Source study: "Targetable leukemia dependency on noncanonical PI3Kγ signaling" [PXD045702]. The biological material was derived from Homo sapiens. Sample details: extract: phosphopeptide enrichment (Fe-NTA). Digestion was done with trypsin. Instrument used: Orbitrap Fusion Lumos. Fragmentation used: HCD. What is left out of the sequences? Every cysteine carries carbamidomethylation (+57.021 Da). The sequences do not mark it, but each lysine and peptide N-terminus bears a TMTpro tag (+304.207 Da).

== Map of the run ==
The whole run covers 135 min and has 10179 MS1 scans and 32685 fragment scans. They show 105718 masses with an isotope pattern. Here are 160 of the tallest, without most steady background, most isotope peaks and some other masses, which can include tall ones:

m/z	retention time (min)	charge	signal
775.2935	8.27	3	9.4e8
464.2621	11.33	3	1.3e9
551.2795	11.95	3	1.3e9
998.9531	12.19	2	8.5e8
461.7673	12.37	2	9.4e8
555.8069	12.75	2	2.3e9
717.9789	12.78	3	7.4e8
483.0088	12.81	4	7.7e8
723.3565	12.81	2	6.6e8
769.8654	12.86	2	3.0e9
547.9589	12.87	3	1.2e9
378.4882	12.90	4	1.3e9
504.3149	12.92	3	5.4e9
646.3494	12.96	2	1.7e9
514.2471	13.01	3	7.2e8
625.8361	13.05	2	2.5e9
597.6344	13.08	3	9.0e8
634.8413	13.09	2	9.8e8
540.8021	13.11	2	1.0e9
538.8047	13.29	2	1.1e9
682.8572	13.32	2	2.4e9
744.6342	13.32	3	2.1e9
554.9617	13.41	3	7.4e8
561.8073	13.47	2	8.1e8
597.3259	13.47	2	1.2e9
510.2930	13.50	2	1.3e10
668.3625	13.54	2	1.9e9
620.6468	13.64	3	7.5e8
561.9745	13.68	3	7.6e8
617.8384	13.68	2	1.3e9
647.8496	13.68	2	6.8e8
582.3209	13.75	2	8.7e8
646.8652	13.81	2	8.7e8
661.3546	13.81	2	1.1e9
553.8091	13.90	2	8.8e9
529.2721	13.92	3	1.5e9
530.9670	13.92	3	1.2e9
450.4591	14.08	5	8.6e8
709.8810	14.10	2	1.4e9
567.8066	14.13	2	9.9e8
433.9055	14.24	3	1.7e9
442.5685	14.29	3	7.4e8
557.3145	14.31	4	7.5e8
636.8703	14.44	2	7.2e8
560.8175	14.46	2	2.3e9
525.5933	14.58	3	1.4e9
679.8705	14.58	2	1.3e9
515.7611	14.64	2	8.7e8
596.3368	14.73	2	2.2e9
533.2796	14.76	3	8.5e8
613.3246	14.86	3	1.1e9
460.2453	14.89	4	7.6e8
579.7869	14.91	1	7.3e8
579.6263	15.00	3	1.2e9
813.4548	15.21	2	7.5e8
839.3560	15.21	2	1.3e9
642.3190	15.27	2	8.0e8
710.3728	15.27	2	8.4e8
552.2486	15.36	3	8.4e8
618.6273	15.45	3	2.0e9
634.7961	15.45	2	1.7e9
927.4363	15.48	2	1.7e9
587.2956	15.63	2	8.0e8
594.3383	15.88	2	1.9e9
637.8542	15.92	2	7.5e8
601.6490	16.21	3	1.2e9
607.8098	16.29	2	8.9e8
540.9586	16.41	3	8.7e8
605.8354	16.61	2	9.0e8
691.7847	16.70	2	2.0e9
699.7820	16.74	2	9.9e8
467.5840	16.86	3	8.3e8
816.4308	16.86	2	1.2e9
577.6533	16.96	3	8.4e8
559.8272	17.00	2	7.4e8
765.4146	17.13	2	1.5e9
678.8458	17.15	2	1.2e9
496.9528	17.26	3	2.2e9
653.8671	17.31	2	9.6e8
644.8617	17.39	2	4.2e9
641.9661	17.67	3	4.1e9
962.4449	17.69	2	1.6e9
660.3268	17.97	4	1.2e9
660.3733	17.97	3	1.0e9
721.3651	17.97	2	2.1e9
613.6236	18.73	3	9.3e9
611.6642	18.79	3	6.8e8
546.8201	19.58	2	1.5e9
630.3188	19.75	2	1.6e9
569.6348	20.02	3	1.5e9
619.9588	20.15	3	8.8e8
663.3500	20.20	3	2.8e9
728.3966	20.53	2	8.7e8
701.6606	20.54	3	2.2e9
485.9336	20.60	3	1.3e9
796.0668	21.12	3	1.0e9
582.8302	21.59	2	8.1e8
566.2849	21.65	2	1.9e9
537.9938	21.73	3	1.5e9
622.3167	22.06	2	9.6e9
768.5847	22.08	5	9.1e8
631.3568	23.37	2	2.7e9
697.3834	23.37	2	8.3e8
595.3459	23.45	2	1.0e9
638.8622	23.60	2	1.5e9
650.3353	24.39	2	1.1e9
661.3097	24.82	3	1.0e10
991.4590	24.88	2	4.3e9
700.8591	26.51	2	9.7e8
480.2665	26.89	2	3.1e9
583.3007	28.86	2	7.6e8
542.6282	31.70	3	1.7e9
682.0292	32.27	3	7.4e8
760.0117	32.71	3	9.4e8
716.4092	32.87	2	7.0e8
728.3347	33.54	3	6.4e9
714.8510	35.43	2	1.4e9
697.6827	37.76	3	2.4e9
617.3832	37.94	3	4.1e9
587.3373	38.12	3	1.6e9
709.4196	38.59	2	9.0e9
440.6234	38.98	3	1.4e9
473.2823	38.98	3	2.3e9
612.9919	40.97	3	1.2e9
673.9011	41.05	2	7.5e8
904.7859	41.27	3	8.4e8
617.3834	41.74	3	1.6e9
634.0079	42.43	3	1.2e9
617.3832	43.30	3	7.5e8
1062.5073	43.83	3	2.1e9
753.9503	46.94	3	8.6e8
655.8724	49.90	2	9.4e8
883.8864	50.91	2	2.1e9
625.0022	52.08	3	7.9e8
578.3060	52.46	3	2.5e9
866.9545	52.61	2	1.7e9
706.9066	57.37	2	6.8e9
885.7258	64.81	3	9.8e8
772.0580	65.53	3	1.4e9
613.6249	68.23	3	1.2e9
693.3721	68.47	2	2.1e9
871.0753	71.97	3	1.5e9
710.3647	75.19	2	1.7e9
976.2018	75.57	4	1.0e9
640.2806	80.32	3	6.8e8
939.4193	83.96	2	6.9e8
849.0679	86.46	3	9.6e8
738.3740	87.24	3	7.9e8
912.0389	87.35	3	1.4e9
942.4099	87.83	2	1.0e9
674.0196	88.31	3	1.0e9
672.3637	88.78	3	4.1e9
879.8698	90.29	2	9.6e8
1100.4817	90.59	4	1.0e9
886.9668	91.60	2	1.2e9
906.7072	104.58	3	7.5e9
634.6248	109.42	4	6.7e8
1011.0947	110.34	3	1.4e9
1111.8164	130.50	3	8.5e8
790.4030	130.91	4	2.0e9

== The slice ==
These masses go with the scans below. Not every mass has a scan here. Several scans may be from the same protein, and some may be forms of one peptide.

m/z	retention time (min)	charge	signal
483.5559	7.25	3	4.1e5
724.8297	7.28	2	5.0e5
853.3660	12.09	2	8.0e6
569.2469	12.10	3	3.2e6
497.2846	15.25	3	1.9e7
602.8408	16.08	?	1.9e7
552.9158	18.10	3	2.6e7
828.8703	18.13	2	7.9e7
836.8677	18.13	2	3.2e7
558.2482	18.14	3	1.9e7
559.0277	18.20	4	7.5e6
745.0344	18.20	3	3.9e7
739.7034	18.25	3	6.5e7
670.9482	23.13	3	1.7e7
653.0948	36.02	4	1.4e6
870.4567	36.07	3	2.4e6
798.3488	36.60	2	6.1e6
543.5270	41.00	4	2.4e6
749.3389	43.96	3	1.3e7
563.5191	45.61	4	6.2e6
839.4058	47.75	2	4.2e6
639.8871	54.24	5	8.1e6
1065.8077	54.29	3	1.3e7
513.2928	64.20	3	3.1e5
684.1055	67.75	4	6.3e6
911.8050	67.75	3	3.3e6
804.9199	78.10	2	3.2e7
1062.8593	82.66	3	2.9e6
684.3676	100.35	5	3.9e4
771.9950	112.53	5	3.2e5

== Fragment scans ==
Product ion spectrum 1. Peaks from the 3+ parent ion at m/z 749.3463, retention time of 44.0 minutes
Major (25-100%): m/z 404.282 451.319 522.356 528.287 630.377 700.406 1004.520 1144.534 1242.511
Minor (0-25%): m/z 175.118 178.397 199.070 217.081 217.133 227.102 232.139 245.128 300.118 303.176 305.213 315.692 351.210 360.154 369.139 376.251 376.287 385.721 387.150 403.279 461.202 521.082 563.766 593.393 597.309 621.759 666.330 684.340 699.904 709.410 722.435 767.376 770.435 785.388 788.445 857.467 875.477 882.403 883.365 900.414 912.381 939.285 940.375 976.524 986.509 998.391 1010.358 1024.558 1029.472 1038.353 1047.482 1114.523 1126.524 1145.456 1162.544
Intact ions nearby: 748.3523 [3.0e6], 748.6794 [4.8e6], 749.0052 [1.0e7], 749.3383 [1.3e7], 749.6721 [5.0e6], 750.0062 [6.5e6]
Sequence: VPEASSEPFDTSS(+79.97)PQAGR
Assignment confidence: 0.95
Fragment assignments:
175.118	y1
199.070	internal-SE-18
217.081	internal-SE
217.133	internal-PF-28
227.102	internal-PE
232.139	y2
245.128	internal-PF
303.176	y3
305.213	intact tag
360.154	internal-PFD
376.287	a1
404.282	b1
461.202	internal-SEPF
528.287	y5
597.309	y6-98
621.759	y11(2+)
630.377	b3
684.340	y7-98
770.435	b5-18
785.388	y8-98
788.445	b5
857.467	b6-18
875.477	b6
883.365	y8
900.414	y9-98
976.524	a7
986.509	b7-18
998.391	y9
1004.520	b7
1047.482	y10-98
1144.534	y11-98
1145.456	y10
1242.511	y11

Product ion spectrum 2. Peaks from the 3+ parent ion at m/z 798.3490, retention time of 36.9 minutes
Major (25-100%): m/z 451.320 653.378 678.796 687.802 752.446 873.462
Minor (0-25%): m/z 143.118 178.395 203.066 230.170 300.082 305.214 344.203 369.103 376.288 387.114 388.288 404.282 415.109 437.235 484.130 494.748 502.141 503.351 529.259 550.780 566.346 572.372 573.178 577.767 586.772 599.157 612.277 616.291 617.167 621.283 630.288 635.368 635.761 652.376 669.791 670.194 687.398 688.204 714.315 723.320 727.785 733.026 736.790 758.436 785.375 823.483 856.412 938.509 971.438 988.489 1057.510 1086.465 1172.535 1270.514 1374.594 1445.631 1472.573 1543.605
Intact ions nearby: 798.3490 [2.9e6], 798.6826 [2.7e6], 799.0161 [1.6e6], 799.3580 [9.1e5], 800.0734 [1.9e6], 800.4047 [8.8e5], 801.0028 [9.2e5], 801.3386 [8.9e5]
Sequence: VVS(+79.97)DADDS(+79.97)DSDAVSDK
Assignment confidence: 0.95
Fragment assignments:
203.066	internal-DS
305.214	intact tag
376.288	a1
404.282	b1
451.320	y1
503.351	b2
566.346	y2
572.372	b3-98
635.368	y3-18
653.378	y3
687.398	b4-98
752.446	y4
758.436	b5-98
785.375	b4
823.483	y5
856.412	b5
873.462	b6-98
938.509	y6
971.438	b6
988.489	b7-98
1086.465	b7
1270.514	b9-98
1472.573	b11-98
1543.605	b12-98

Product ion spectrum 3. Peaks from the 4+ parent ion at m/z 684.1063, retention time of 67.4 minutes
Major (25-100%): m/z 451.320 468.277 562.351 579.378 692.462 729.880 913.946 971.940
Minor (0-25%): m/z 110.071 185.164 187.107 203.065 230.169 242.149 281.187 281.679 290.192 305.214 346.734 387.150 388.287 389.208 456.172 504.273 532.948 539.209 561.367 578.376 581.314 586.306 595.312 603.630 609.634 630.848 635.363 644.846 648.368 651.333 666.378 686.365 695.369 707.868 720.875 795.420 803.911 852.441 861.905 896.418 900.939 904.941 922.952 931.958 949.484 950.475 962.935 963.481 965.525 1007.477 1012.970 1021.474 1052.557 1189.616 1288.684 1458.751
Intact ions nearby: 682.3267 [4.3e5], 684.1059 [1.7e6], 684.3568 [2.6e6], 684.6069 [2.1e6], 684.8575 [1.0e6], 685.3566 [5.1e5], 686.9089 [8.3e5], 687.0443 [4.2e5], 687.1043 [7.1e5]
Sequence: YPTEGISHVTS(+79.97)PSSDVIQK
Assignment confidence: 0.90
Other candidates: YPTEGISHVT(+79.97)SPSSDVIQK, probability 0.05
Too few site-determining ions to place the modification firmly.
Fragment assignments for the leading candidate:
110.071	imm. H
203.065	internal-SD
242.149	internal-IQ
281.679	y2-17(2+)
290.192	y2(2+)
305.214	intact tag
346.734	y3(2+)
387.150	internal-PSSD
451.320	y1
468.277	b1
561.367	y2-18
562.351	y2-17
579.378	y2
586.306	b8-18(2+)
595.312	b8(2+)
644.846	b9(2+)
648.368	b3-18
666.378	b3
686.365	b10-18(2+)
692.462	y3
695.369	b10(2+)
729.880	b11-98(2+)
795.420	b4
852.441	b5
861.905	b13-18(2+)
922.952	b15-98(2+)
962.935	b15-18(2+)
965.525	b6
971.940	b15(2+)
1021.474	b16(2+)
1052.557	b7
1189.616	b8
1288.684	b9
1458.751	b11-98

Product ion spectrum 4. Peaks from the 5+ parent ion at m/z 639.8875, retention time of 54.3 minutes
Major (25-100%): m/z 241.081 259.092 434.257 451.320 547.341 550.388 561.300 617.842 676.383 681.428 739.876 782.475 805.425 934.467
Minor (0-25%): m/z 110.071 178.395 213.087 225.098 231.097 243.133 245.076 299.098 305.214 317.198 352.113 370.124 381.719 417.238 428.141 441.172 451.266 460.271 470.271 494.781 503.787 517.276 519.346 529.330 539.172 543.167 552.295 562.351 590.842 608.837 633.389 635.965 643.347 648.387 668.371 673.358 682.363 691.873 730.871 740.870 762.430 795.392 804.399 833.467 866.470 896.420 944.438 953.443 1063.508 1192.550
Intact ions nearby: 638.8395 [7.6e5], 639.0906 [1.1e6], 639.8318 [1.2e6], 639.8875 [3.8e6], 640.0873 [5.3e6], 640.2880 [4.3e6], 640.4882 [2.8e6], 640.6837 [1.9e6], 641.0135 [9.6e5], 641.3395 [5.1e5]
Sequence: ELEEEEENS(+79.97)DEDELDSHTMVK
Assignment confidence: 0.85
Other candidates: ELEEEEENSDEDELDS(+79.97)HTMVK, probability 0.10
Too few site-determining ions to place the modification firmly.
Fragment assignments for the leading candidate:
110.071	imm. H
225.098	internal-SH
231.097	internal-EE-28
241.081	internal-EE-18
243.133	internal-LE
245.076	internal-DE
259.092	internal-EE
305.214	intact tag
434.257	b1
441.172	internal-DSHT
451.266	y5-18(2+)
451.320	y1
460.271	y5(2+)
494.781	y6-18(2+)
503.787	y6(2+)
519.346	a2
529.330	b2-18
547.341	b2
550.388	y2
552.295	y7-18(2+)
561.300	y7(2+)
608.837	y8-18(2+)
617.842	y8(2+)
648.387	a3
673.358	y9-18(2+)
676.383	b3
681.428	y3
682.363	y9(2+)
730.871	y10-18(2+)
739.876	y10(2+)
782.475	y4
795.392	y11-18(2+)
804.399	y11(2+)
805.425	b4
896.420	y13-98(2+)
934.467	b5
953.443	y14-98(2+)
1063.508	b6
1192.550	b7

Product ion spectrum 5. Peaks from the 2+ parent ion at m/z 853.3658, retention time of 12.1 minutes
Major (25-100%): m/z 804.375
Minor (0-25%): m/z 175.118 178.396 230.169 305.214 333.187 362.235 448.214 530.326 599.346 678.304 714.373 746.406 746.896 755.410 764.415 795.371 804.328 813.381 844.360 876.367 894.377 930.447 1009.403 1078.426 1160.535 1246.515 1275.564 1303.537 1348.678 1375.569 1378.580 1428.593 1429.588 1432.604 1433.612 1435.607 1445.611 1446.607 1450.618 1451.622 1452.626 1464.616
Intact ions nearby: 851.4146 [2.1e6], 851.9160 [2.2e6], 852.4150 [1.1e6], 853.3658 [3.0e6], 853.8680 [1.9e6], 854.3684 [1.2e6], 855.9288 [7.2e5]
Sequence: GPAS(+79.97)DSETEDASR
Assignment confidence: 0.99
Fragment assignments:
175.118	y1
305.214	intact tag
333.187	y3
362.235	b1
448.214	y4
530.326	b3
599.346	b4-98
678.304	y6
714.373	b5-98
804.375	prec-98(2+)
844.360	prec-18(2+)
876.367	y8-18
894.377	y8
930.447	b7-98
1009.403	y9
1078.426	y10-98
1160.535	b9-98
1246.515	y12-98
1275.564	b10-98

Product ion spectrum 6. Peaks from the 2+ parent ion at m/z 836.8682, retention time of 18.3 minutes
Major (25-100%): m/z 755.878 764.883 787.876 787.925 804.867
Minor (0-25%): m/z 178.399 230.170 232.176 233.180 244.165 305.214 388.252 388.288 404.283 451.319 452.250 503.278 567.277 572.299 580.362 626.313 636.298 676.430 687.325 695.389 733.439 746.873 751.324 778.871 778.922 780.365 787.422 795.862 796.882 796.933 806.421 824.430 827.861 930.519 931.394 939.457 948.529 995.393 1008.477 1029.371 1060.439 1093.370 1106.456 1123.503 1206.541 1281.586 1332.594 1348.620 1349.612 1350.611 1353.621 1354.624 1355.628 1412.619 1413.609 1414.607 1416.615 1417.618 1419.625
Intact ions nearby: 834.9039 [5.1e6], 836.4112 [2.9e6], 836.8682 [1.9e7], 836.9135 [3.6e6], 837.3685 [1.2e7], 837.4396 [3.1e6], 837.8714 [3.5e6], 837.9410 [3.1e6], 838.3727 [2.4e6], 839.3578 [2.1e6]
Sequence: M(+15.99)DS(+79.97)DEDEK
Assignment confidence: 0.99
Fragment assignments:
305.214	intact tag
451.319	y1
452.250	b1
503.278	b2-64
567.277	b2
580.362	y2
636.298	b3-98
695.389	y3
751.324	b4-98
787.876	prec-98(2+)
804.867	prec-64(2+)
806.421	y4-18
824.430	y4
827.861	prec-18(2+)
939.457	y5
995.393	b6-98
1008.477	y6-98
1029.371	b6-64
1093.370	b6
1106.456	y6
1123.503	y7-98

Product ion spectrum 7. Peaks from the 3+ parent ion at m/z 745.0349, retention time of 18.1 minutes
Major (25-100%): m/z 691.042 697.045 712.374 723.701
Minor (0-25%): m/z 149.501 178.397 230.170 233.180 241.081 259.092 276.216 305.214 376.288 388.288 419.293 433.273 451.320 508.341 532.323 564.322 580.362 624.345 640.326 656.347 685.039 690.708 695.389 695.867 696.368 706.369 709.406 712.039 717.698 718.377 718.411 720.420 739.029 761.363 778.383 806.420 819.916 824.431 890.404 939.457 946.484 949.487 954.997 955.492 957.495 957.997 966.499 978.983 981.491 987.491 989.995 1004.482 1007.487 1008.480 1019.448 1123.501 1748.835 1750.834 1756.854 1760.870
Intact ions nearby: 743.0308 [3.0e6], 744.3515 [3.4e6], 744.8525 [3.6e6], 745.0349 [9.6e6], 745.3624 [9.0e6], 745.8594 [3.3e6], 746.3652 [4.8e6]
Relative to scan 6, the neutral mass is about 560.36 Da heavier. Recurring here: that scan's y1, y2, y3, y4 and y5.
Sequence: QKM(+15.99)DS(+79.97)DEDEK
Assignment confidence: 0.99
Fragment assignments:
305.214	intact tag
433.273	b1
451.320	y1
564.322	b4(2+)
580.362	y2
656.347	b6-98(2+)
695.389	y3
712.374	prec-98(3+)
723.701	prec-64(3+)
739.029	prec-18(3+)
778.383	b8-98(2+)
806.420	y4-18
824.431	y4
939.457	y5
1008.480	y6-98
1123.501	y7-98

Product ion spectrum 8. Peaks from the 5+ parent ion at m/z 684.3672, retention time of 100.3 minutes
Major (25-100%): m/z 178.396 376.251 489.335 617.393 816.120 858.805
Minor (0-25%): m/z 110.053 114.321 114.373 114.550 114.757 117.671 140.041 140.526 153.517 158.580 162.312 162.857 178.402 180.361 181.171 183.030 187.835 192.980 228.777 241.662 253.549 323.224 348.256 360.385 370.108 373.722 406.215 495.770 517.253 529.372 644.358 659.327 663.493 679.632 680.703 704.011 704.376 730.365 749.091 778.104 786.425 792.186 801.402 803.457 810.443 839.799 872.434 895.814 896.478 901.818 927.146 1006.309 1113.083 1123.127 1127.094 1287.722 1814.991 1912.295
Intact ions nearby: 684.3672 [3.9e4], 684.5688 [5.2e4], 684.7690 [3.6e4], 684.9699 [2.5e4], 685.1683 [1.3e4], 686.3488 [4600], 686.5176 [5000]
Sequence: unassigned

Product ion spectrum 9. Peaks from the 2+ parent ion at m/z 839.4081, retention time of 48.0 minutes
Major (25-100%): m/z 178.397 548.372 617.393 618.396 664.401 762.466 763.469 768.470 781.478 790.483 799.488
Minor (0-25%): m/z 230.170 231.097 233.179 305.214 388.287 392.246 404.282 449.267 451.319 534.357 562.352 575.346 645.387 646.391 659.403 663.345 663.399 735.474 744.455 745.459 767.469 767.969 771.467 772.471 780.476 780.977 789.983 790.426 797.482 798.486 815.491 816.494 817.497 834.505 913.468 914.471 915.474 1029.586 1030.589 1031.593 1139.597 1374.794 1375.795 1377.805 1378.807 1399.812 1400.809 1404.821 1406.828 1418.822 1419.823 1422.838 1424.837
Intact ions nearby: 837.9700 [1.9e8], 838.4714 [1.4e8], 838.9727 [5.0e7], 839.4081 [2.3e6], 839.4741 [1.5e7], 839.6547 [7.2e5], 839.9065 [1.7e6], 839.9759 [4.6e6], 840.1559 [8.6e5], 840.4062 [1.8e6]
Sequence: no peptide assigned

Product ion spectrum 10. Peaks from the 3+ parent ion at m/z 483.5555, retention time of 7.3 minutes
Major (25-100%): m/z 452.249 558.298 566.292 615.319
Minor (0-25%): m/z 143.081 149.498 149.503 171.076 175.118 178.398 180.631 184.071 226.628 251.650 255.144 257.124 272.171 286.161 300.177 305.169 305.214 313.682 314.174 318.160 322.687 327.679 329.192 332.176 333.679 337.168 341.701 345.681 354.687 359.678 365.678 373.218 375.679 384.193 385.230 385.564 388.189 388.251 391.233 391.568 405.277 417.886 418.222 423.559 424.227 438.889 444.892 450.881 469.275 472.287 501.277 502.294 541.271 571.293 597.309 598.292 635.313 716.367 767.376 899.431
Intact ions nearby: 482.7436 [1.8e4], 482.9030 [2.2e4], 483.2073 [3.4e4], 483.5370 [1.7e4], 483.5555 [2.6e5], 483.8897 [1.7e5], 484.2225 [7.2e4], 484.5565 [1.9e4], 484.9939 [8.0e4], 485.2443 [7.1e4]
Sequence: M(+15.99)NS(+79.97)TGGQTPR
Assignment confidence: 0.99
Fragment assignments:
175.118	y1
255.144	y2-17
272.171	y2
305.214	intact tag
373.218	y3
452.249	b1
501.277	y4
502.294	b2-64
541.271	y5-17
558.298	y5
566.292	b2
597.309	y6-18
598.292	y6-17
615.319	y6
635.313	b3-98
716.367	y7
899.431	y9-98

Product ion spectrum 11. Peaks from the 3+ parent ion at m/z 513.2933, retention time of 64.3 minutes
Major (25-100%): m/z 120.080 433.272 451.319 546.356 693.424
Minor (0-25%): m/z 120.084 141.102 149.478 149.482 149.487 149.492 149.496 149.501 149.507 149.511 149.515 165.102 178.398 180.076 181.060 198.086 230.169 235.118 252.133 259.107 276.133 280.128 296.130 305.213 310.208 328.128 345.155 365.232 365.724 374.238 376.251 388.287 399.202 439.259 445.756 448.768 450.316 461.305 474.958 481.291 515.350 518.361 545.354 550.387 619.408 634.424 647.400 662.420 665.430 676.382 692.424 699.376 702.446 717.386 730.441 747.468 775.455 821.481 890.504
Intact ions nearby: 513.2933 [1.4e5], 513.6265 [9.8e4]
Sequence: AGIFQS(+79.97)VK
Assignment confidence: 0.99
Fragment assignments:
120.080	imm. F
276.133	internal-FQ
305.213	intact tag
310.208	y3-98(2+)
374.238	y4-98(2+)
376.251	b1
433.272	b2
451.319	y1
518.361	a3
546.356	b3
550.387	y2
619.408	y3-98
665.430	a4
693.424	b4
699.376	y3-18
717.386	y3
747.468	y4-98
821.481	b5
890.504	b6-98

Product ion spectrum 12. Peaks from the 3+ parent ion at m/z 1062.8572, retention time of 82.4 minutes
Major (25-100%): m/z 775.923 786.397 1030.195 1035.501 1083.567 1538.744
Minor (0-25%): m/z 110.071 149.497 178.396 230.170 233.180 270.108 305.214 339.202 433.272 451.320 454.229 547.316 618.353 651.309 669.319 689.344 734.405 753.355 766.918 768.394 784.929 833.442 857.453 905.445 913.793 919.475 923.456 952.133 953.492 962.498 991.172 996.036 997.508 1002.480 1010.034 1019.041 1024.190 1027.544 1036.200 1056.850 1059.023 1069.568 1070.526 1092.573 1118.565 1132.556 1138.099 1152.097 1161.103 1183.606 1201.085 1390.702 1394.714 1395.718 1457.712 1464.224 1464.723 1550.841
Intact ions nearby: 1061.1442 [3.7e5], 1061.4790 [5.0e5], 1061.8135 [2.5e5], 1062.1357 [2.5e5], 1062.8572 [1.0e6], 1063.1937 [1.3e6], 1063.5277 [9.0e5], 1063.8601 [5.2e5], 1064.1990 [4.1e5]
Sequence: QGGASQSDKT(+79.97)PEELFHPLGADSQV
Assignment confidence: 0.99
Fragment assignments:
110.071	imm. H
305.214	intact tag
339.202	internal-PLGA
433.272	b1
454.229	internal-PLGAD
547.316	b3
618.353	b4
689.344	y7
734.405	b9(2+)
753.355	internal-PEELFH
768.394	y8-18
775.923	b10-98(2+)
786.397	y8
833.442	b6
905.445	y9-18
923.456	y9
953.492	b13-98(2+)
1002.480	b13(2+)
1010.034	b14-98(2+)
1027.544	y16-98(2+)
1030.195	prec-98(3+)
1035.501	b8
1056.850	prec-18(3+)
1059.023	b14(2+)
1070.526	y10
1083.567	b15-98(2+)
1132.556	b15(2+)
1152.097	b16-98(2+)
1183.606	y11
1201.085	b16(2+)
1538.744	y14
1550.841	b10-98

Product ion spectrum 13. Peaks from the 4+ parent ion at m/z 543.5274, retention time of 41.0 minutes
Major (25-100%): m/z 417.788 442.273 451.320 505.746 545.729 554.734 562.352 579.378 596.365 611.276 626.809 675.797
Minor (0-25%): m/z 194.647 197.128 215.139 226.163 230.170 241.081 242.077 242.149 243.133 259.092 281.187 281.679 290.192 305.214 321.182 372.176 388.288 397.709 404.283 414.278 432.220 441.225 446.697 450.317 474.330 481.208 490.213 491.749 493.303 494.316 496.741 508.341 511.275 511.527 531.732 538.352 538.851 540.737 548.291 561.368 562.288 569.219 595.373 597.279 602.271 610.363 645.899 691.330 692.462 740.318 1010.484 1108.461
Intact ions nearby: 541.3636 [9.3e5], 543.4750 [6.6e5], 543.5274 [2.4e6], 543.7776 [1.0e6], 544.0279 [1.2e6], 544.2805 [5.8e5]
Sequence: HPAS(+79.97)DSEIEELQK
Assignment confidence: 0.98
Fragment assignments:
215.139	internal-EI-28
226.163	y1(2+)
241.081	internal-EE-18
242.149	internal-LQ
243.133	internal-EI
259.092	internal-EE
281.679	y2-17(2+)
290.192	y2(2+)
305.214	intact tag
372.176	internal-EIE
397.709	b5-98(2+)
414.278	a1
441.225	b6-98(2+)
442.273	b1
446.697	b5(2+)
451.320	y1
481.208	b6-18(2+)
490.213	b6(2+)
505.746	b7-98(2+)
545.729	b7-18(2+)
554.734	b7(2+)
561.368	y2-18
562.288	b8-98(2+)
562.352	y2-17
579.378	y2
602.271	b8-18(2+)
610.363	b3
611.276	b8(2+)
626.809	b9-98(2+)
675.797	b9(2+)
691.330	b10-98(2+)
692.462	y3
740.318	b10(2+)
1010.484	b7-98
1108.461	b7

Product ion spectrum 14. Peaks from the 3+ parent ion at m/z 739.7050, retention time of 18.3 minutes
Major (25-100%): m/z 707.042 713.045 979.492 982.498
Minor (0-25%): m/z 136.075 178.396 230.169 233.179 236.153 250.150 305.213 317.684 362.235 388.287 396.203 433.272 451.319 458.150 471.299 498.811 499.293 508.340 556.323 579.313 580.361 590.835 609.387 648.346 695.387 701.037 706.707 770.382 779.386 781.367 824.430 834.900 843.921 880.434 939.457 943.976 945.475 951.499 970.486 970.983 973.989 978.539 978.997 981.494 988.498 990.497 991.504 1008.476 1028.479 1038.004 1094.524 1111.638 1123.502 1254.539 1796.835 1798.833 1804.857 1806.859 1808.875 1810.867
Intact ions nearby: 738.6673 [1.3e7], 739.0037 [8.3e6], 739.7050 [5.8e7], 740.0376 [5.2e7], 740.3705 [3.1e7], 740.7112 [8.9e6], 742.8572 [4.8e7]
Compared with scan 7, this peptide measures about 15.99 Da lighter. Recurring here: that scan's b1, y1, y2, y3, y4 and y5. Shifted by that mass, divided by the ion's charge: that scan's b4(2+) to 556.323.
Sequence: QKMDS(+79.97)DEDEK
Assignment confidence: 0.99
Fragment assignments:
305.213	intact tag
433.272	b1
451.319	y1
498.811	b3(2+)
556.323	b4(2+)
580.361	y2
590.835	b5-98(2+)
648.346	b6-98(2+)
695.387	y3
707.042	prec-98(3+)
770.382	b8-98(2+)
824.430	y4
834.900	b9-98(2+)
843.921	y9-98(2+)
939.457	y5
1008.476	y6-98
1111.638	b4
1123.502	y7-98
1254.539	y8-98

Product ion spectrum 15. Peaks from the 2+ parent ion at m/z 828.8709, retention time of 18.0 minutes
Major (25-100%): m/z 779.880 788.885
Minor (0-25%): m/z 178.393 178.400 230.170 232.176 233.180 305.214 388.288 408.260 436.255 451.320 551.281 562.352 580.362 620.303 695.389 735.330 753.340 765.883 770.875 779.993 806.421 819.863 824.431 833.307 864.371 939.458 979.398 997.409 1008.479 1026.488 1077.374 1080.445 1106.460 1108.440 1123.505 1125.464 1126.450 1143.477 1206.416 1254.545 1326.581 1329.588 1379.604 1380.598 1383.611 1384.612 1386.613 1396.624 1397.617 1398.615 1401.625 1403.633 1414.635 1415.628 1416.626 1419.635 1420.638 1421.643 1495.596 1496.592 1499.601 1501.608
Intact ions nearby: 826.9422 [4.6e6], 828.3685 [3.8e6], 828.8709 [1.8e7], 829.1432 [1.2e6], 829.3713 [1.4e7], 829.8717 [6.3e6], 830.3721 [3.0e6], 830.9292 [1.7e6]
Relative to scan 6, the neutral mass is about 15.99 Da lighter. The peaks in common include scan 6's y1, y2, y3, y4, y5 and y6. Shifted by that mass: scan 6's b1 to 436.255, b2 to 551.281, b6 to 1077.374.
Sequence: MDS(+79.97)DEDEK
Assignment confidence: 0.99
Fragment assignments:
305.214	intact tag
408.260	a1
436.255	b1
451.320	y1
551.281	b2
562.352	y2-18
580.362	y2
620.303	b3-98
695.389	y3
735.330	b4-98
779.880	prec-98(2+)
806.421	y4-18
819.863	prec-18(2+)
824.431	y4
833.307	b4
864.371	b5-98
939.458	y5
979.398	b6-98
1008.479	y6-98
1077.374	b6
1106.460	y6
1108.440	b7-98
1123.505	y7-98
1206.416	b7

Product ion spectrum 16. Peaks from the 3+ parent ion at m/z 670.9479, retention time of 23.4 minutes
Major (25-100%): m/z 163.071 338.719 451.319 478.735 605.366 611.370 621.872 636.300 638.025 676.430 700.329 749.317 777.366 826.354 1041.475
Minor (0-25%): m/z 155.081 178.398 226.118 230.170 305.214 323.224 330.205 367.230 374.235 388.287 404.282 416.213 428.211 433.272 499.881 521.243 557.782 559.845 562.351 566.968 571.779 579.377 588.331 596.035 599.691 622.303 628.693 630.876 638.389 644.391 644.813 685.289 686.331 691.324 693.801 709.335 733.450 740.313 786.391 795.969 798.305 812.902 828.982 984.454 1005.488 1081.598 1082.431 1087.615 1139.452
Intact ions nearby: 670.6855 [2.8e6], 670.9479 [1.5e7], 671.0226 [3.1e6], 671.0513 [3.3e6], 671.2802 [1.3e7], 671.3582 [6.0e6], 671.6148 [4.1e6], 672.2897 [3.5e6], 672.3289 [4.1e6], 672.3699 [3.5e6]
Sequence: VS(+79.97)DS(+79.97)ES(+79.97)EGPQK
Assignment confidence: 0.95
Fragment assignments:
305.214	intact tag
330.205	y3-17(2+)
338.719	y3(2+)
367.230	y4(2+)
404.282	b1
451.319	y1
562.351	y2-17
579.377	y2
588.331	b3-98
676.430	y3
733.450	y4

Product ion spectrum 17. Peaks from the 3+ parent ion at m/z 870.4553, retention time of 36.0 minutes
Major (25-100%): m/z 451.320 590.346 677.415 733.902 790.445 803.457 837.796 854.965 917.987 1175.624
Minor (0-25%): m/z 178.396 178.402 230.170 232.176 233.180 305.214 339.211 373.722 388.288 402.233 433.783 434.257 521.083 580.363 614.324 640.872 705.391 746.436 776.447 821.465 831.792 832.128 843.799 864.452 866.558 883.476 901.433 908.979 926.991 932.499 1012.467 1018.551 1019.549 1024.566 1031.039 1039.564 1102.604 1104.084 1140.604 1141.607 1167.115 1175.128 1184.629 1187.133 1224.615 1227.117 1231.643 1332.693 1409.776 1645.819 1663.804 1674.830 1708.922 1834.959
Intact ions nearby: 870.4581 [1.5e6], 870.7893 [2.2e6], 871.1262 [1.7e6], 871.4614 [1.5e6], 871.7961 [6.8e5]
Sequence: EKPTDTEGLEGS(+79.97)PEK
Assignment confidence: 0.99
Fragment assignments:
305.214	intact tag
339.211	y3(2+)
373.722	y4-98(2+)
402.233	y5-98(2+)
433.783	b2(2+)
434.257	b1
451.320	y1
580.363	y2
590.346	b5(2+)
640.872	b6(2+)
677.415	y3
705.391	b7(2+)
733.902	b8(2+)
746.436	y4-98
790.445	b9(2+)
803.457	y5-98
837.796	prec-98(3+)
854.965	b10(2+)
864.452	prec-18(3+)
866.558	b2
883.476	b11(2+)
901.433	y5
917.987	b12-98(2+)
932.499	y6-98
1012.467	y6-18
1031.039	b14-98(2+)
1039.564	y14-98(2+)
1102.604	y8-98
1231.643	y9-98
1332.693	y10-98
1409.776	b7
1645.819	y13-98
1708.922	b10
1834.959	b12-98

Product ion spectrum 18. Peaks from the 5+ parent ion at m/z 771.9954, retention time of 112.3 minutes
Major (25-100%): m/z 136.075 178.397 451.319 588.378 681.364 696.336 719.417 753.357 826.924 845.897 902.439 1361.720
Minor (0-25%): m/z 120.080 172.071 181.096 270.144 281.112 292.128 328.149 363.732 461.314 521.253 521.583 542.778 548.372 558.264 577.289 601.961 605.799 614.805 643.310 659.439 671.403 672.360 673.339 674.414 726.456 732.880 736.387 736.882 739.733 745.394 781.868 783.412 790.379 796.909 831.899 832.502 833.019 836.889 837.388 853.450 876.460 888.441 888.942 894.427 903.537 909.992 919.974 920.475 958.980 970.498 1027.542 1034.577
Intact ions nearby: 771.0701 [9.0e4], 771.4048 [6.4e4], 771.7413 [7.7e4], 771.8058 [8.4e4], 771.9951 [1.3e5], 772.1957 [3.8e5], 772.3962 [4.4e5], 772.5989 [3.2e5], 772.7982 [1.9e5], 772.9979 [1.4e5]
Sequence: RPVS(+79.97)PYSGYNGQLLTSVYQPTEMALMHK
Assignment confidence: 0.99
Fragment assignments:
136.075	imm. Y
172.071	internal-NG
292.128	internal-YQ
328.149	internal-PTE
363.732	b4-98(2+)
451.319	y1
461.314	b1
542.778	b6(2+)
577.289	b7-18(2+)
588.378	y2
605.799	b8-18(2+)
614.805	b8(2+)
643.310	internal-PTEMAL
672.360	y9-18(2+)
681.364	y9(2+)
696.336	b9(2+)
719.417	y3
726.456	b4-98
732.880	b11-98(2+)
736.387	y10-18(2+)
736.882	y10-17(2+)
745.394	y10(2+)
753.357	b10(2+)
781.868	b11(2+)
796.909	b12-98(2+)
826.924	y11(2+)
832.502	y4
836.889	b12-18(2+)
837.388	b12-17(2+)
845.897	b12(2+)
853.450	b13-98(2+)
876.460	y12(2+)
902.439	b13(2+)
903.537	y5
909.992	b14-98(2+)
919.974	y13(2+)
920.475	y13(2+) iso1
958.980	b14(2+)
970.498	y14(2+)
1034.577	y6
1361.720	y9

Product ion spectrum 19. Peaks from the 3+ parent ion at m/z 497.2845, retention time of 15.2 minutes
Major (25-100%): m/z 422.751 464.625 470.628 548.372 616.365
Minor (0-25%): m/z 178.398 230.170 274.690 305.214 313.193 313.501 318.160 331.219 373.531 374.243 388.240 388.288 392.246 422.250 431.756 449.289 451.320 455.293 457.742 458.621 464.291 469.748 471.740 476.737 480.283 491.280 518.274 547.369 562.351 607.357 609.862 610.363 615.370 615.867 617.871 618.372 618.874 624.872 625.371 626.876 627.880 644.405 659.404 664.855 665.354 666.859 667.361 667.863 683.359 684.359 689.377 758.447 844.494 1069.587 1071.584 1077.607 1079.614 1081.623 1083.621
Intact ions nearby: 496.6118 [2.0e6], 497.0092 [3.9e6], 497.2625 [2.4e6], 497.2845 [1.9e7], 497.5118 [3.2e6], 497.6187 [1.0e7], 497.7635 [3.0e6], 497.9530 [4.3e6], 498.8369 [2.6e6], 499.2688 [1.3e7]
Sequence: SLRNS(+79.97)PK
Assignment confidence: 0.98
Fragment assignments:
274.690	y2(2+)
305.214	intact tag
331.219	b3(2+)
388.240	b4(2+)
392.246	b1
422.751	b5-98(2+)
451.320	y1
464.625	prec-98(3+)
471.740	b5(2+)
491.280	prec-18(3+)
548.372	y2
644.405	b3-17
758.447	b4-17
844.494	b5-98

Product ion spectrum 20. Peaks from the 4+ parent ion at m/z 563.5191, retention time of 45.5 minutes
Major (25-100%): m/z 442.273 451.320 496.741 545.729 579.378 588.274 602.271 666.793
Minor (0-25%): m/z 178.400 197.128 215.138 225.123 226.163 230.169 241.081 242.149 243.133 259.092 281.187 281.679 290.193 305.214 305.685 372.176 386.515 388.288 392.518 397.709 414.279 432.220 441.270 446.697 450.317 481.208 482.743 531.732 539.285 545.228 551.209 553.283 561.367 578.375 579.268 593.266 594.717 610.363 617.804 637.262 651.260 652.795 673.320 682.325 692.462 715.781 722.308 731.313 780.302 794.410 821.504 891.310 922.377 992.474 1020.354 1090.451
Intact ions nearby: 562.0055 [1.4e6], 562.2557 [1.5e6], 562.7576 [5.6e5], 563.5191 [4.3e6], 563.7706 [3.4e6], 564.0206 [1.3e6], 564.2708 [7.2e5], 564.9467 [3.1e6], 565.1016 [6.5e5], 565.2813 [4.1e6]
Against scan 13, the neutral mass is about 79.97 Da heavier. Shared peaks include that scan's b1, b3, b5(2+), y1, y1(2+), y2, y2(2+) and y3. Shifted by that mass, divided by the ion's charge: scan 13's b7(2+) to 594.717, b8(2+) to 651.260, b9(2+) to 715.781, b10(2+) to 780.302.
Sequence: HPAS(+79.97)DS(+79.97)EIEELQK
Assignment confidence: 0.99
Fragment assignments:
215.138	internal-EI-28
225.123	internal-EI-18
226.163	y1(2+)
241.081	internal-EE-18
242.149	internal-LQ
243.133	internal-EI
259.092	internal-EE
281.679	y2-17(2+)
290.193	y2(2+)
305.214	intact tag
305.685	b3(2+)
372.176	internal-EIE
397.709	b5-98(2+)
414.279	a1
442.273	b1
446.697	b5(2+)
451.320	y1
481.208	b6-98(2+)
545.729	b7-98(2+)
561.367	y2-18
579.378	y2
594.717	b7(2+)
602.271	b8-98(2+)
610.363	b3
651.260	b8(2+)
666.793	b9-98(2+)
692.462	y3
715.781	b9(2+)
731.313	b10-98(2+)
780.302	b10(2+)
794.410	b5-98
821.504	y4
1090.451	b7-98

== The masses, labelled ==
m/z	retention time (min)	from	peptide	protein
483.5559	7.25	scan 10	M(+15.99)NS(+79.97)TGGQTPR	IWS1
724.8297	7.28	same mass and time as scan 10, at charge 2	M(+15.99)NS(+79.97)TGGQTPR	IWS1
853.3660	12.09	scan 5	GPAS(+79.97)DSETEDASR	IWS1
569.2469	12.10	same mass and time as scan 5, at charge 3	GPAS(+79.97)DSETEDASR	IWS1
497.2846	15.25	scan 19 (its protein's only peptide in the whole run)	SLRNS(+79.97)PK	BICRAL (rests on one peptide)
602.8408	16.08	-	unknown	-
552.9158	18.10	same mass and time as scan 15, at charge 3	MDS(+79.97)DEDEK	IWS1
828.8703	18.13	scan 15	MDS(+79.97)DEDEK	IWS1
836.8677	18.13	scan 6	M(+15.99)DS(+79.97)DEDEK	IWS1
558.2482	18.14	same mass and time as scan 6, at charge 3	M(+15.99)DS(+79.97)DEDEK	IWS1
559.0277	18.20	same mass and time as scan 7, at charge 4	QKM(+15.99)DS(+79.97)DEDEK	IWS1
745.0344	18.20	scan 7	QKM(+15.99)DS(+79.97)DEDEK	IWS1
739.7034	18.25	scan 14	QKMDS(+79.97)DEDEK	IWS1
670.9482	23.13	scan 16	VS(+79.97)DS(+79.97)ES(+79.97)EGPQK	IWS1
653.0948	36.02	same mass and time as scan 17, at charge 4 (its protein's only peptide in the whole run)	EKPTDTEGLEGS(+79.97)PEK	PPP1R12B (rests on one peptide)
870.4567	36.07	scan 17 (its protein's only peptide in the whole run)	EKPTDTEGLEGS(+79.97)PEK	PPP1R12B (rests on one peptide)
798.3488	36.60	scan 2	VVS(+79.97)DADDS(+79.97)DSDAVSDK	IWS1
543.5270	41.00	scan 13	HPAS(+79.97)DSEIEELQK	IWS1
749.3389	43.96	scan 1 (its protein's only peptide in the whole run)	VPEASSEPFDTSS(+79.97)PQAGR	ZHX3 (rests on one peptide)
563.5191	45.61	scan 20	HPAS(+79.97)DS(+79.97)EIEELQK	IWS1
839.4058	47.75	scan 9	unknown	-
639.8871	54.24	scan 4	ELEEEEENS(+79.97)DEDELDSHTMVK (site uncertain)	STK3
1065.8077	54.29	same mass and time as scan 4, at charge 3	ELEEEEENS(+79.97)DEDELDSHTMVK (site uncertain)	STK3
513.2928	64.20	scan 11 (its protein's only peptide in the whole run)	AGIFQS(+79.97)VK	COX6C (rests on one peptide)
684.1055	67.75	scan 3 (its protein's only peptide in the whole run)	YPTEGISHVTS(+79.97)PSSDVIQK (site uncertain)	CEP85 (rests on one peptide)
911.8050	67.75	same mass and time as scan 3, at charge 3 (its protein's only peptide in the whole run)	YPTEGISHVTS(+79.97)PSSDVIQK (site uncertain)	CEP85 (rests on one peptide)
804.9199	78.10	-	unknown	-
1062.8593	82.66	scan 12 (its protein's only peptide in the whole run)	QGGASQSDKT(+79.97)PEELFHPLGADSQV	SLC2A1 (rests on one peptide)
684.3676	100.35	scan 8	unknown	-
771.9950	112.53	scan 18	RPVS(+79.97)PYSGYNGQLLTSVYQPTEMALMHK	GPRC5C

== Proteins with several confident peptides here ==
- Scans 2, 5, 6, 7, 10, 13, 14, 15, 16 and 20: 7 peptides of Protein IWS1 homolog (IWS1, Q96ST2). These scans cover residues 154-166, 299-322, 373-382, 413-428 and 718-727 of its 819 residues.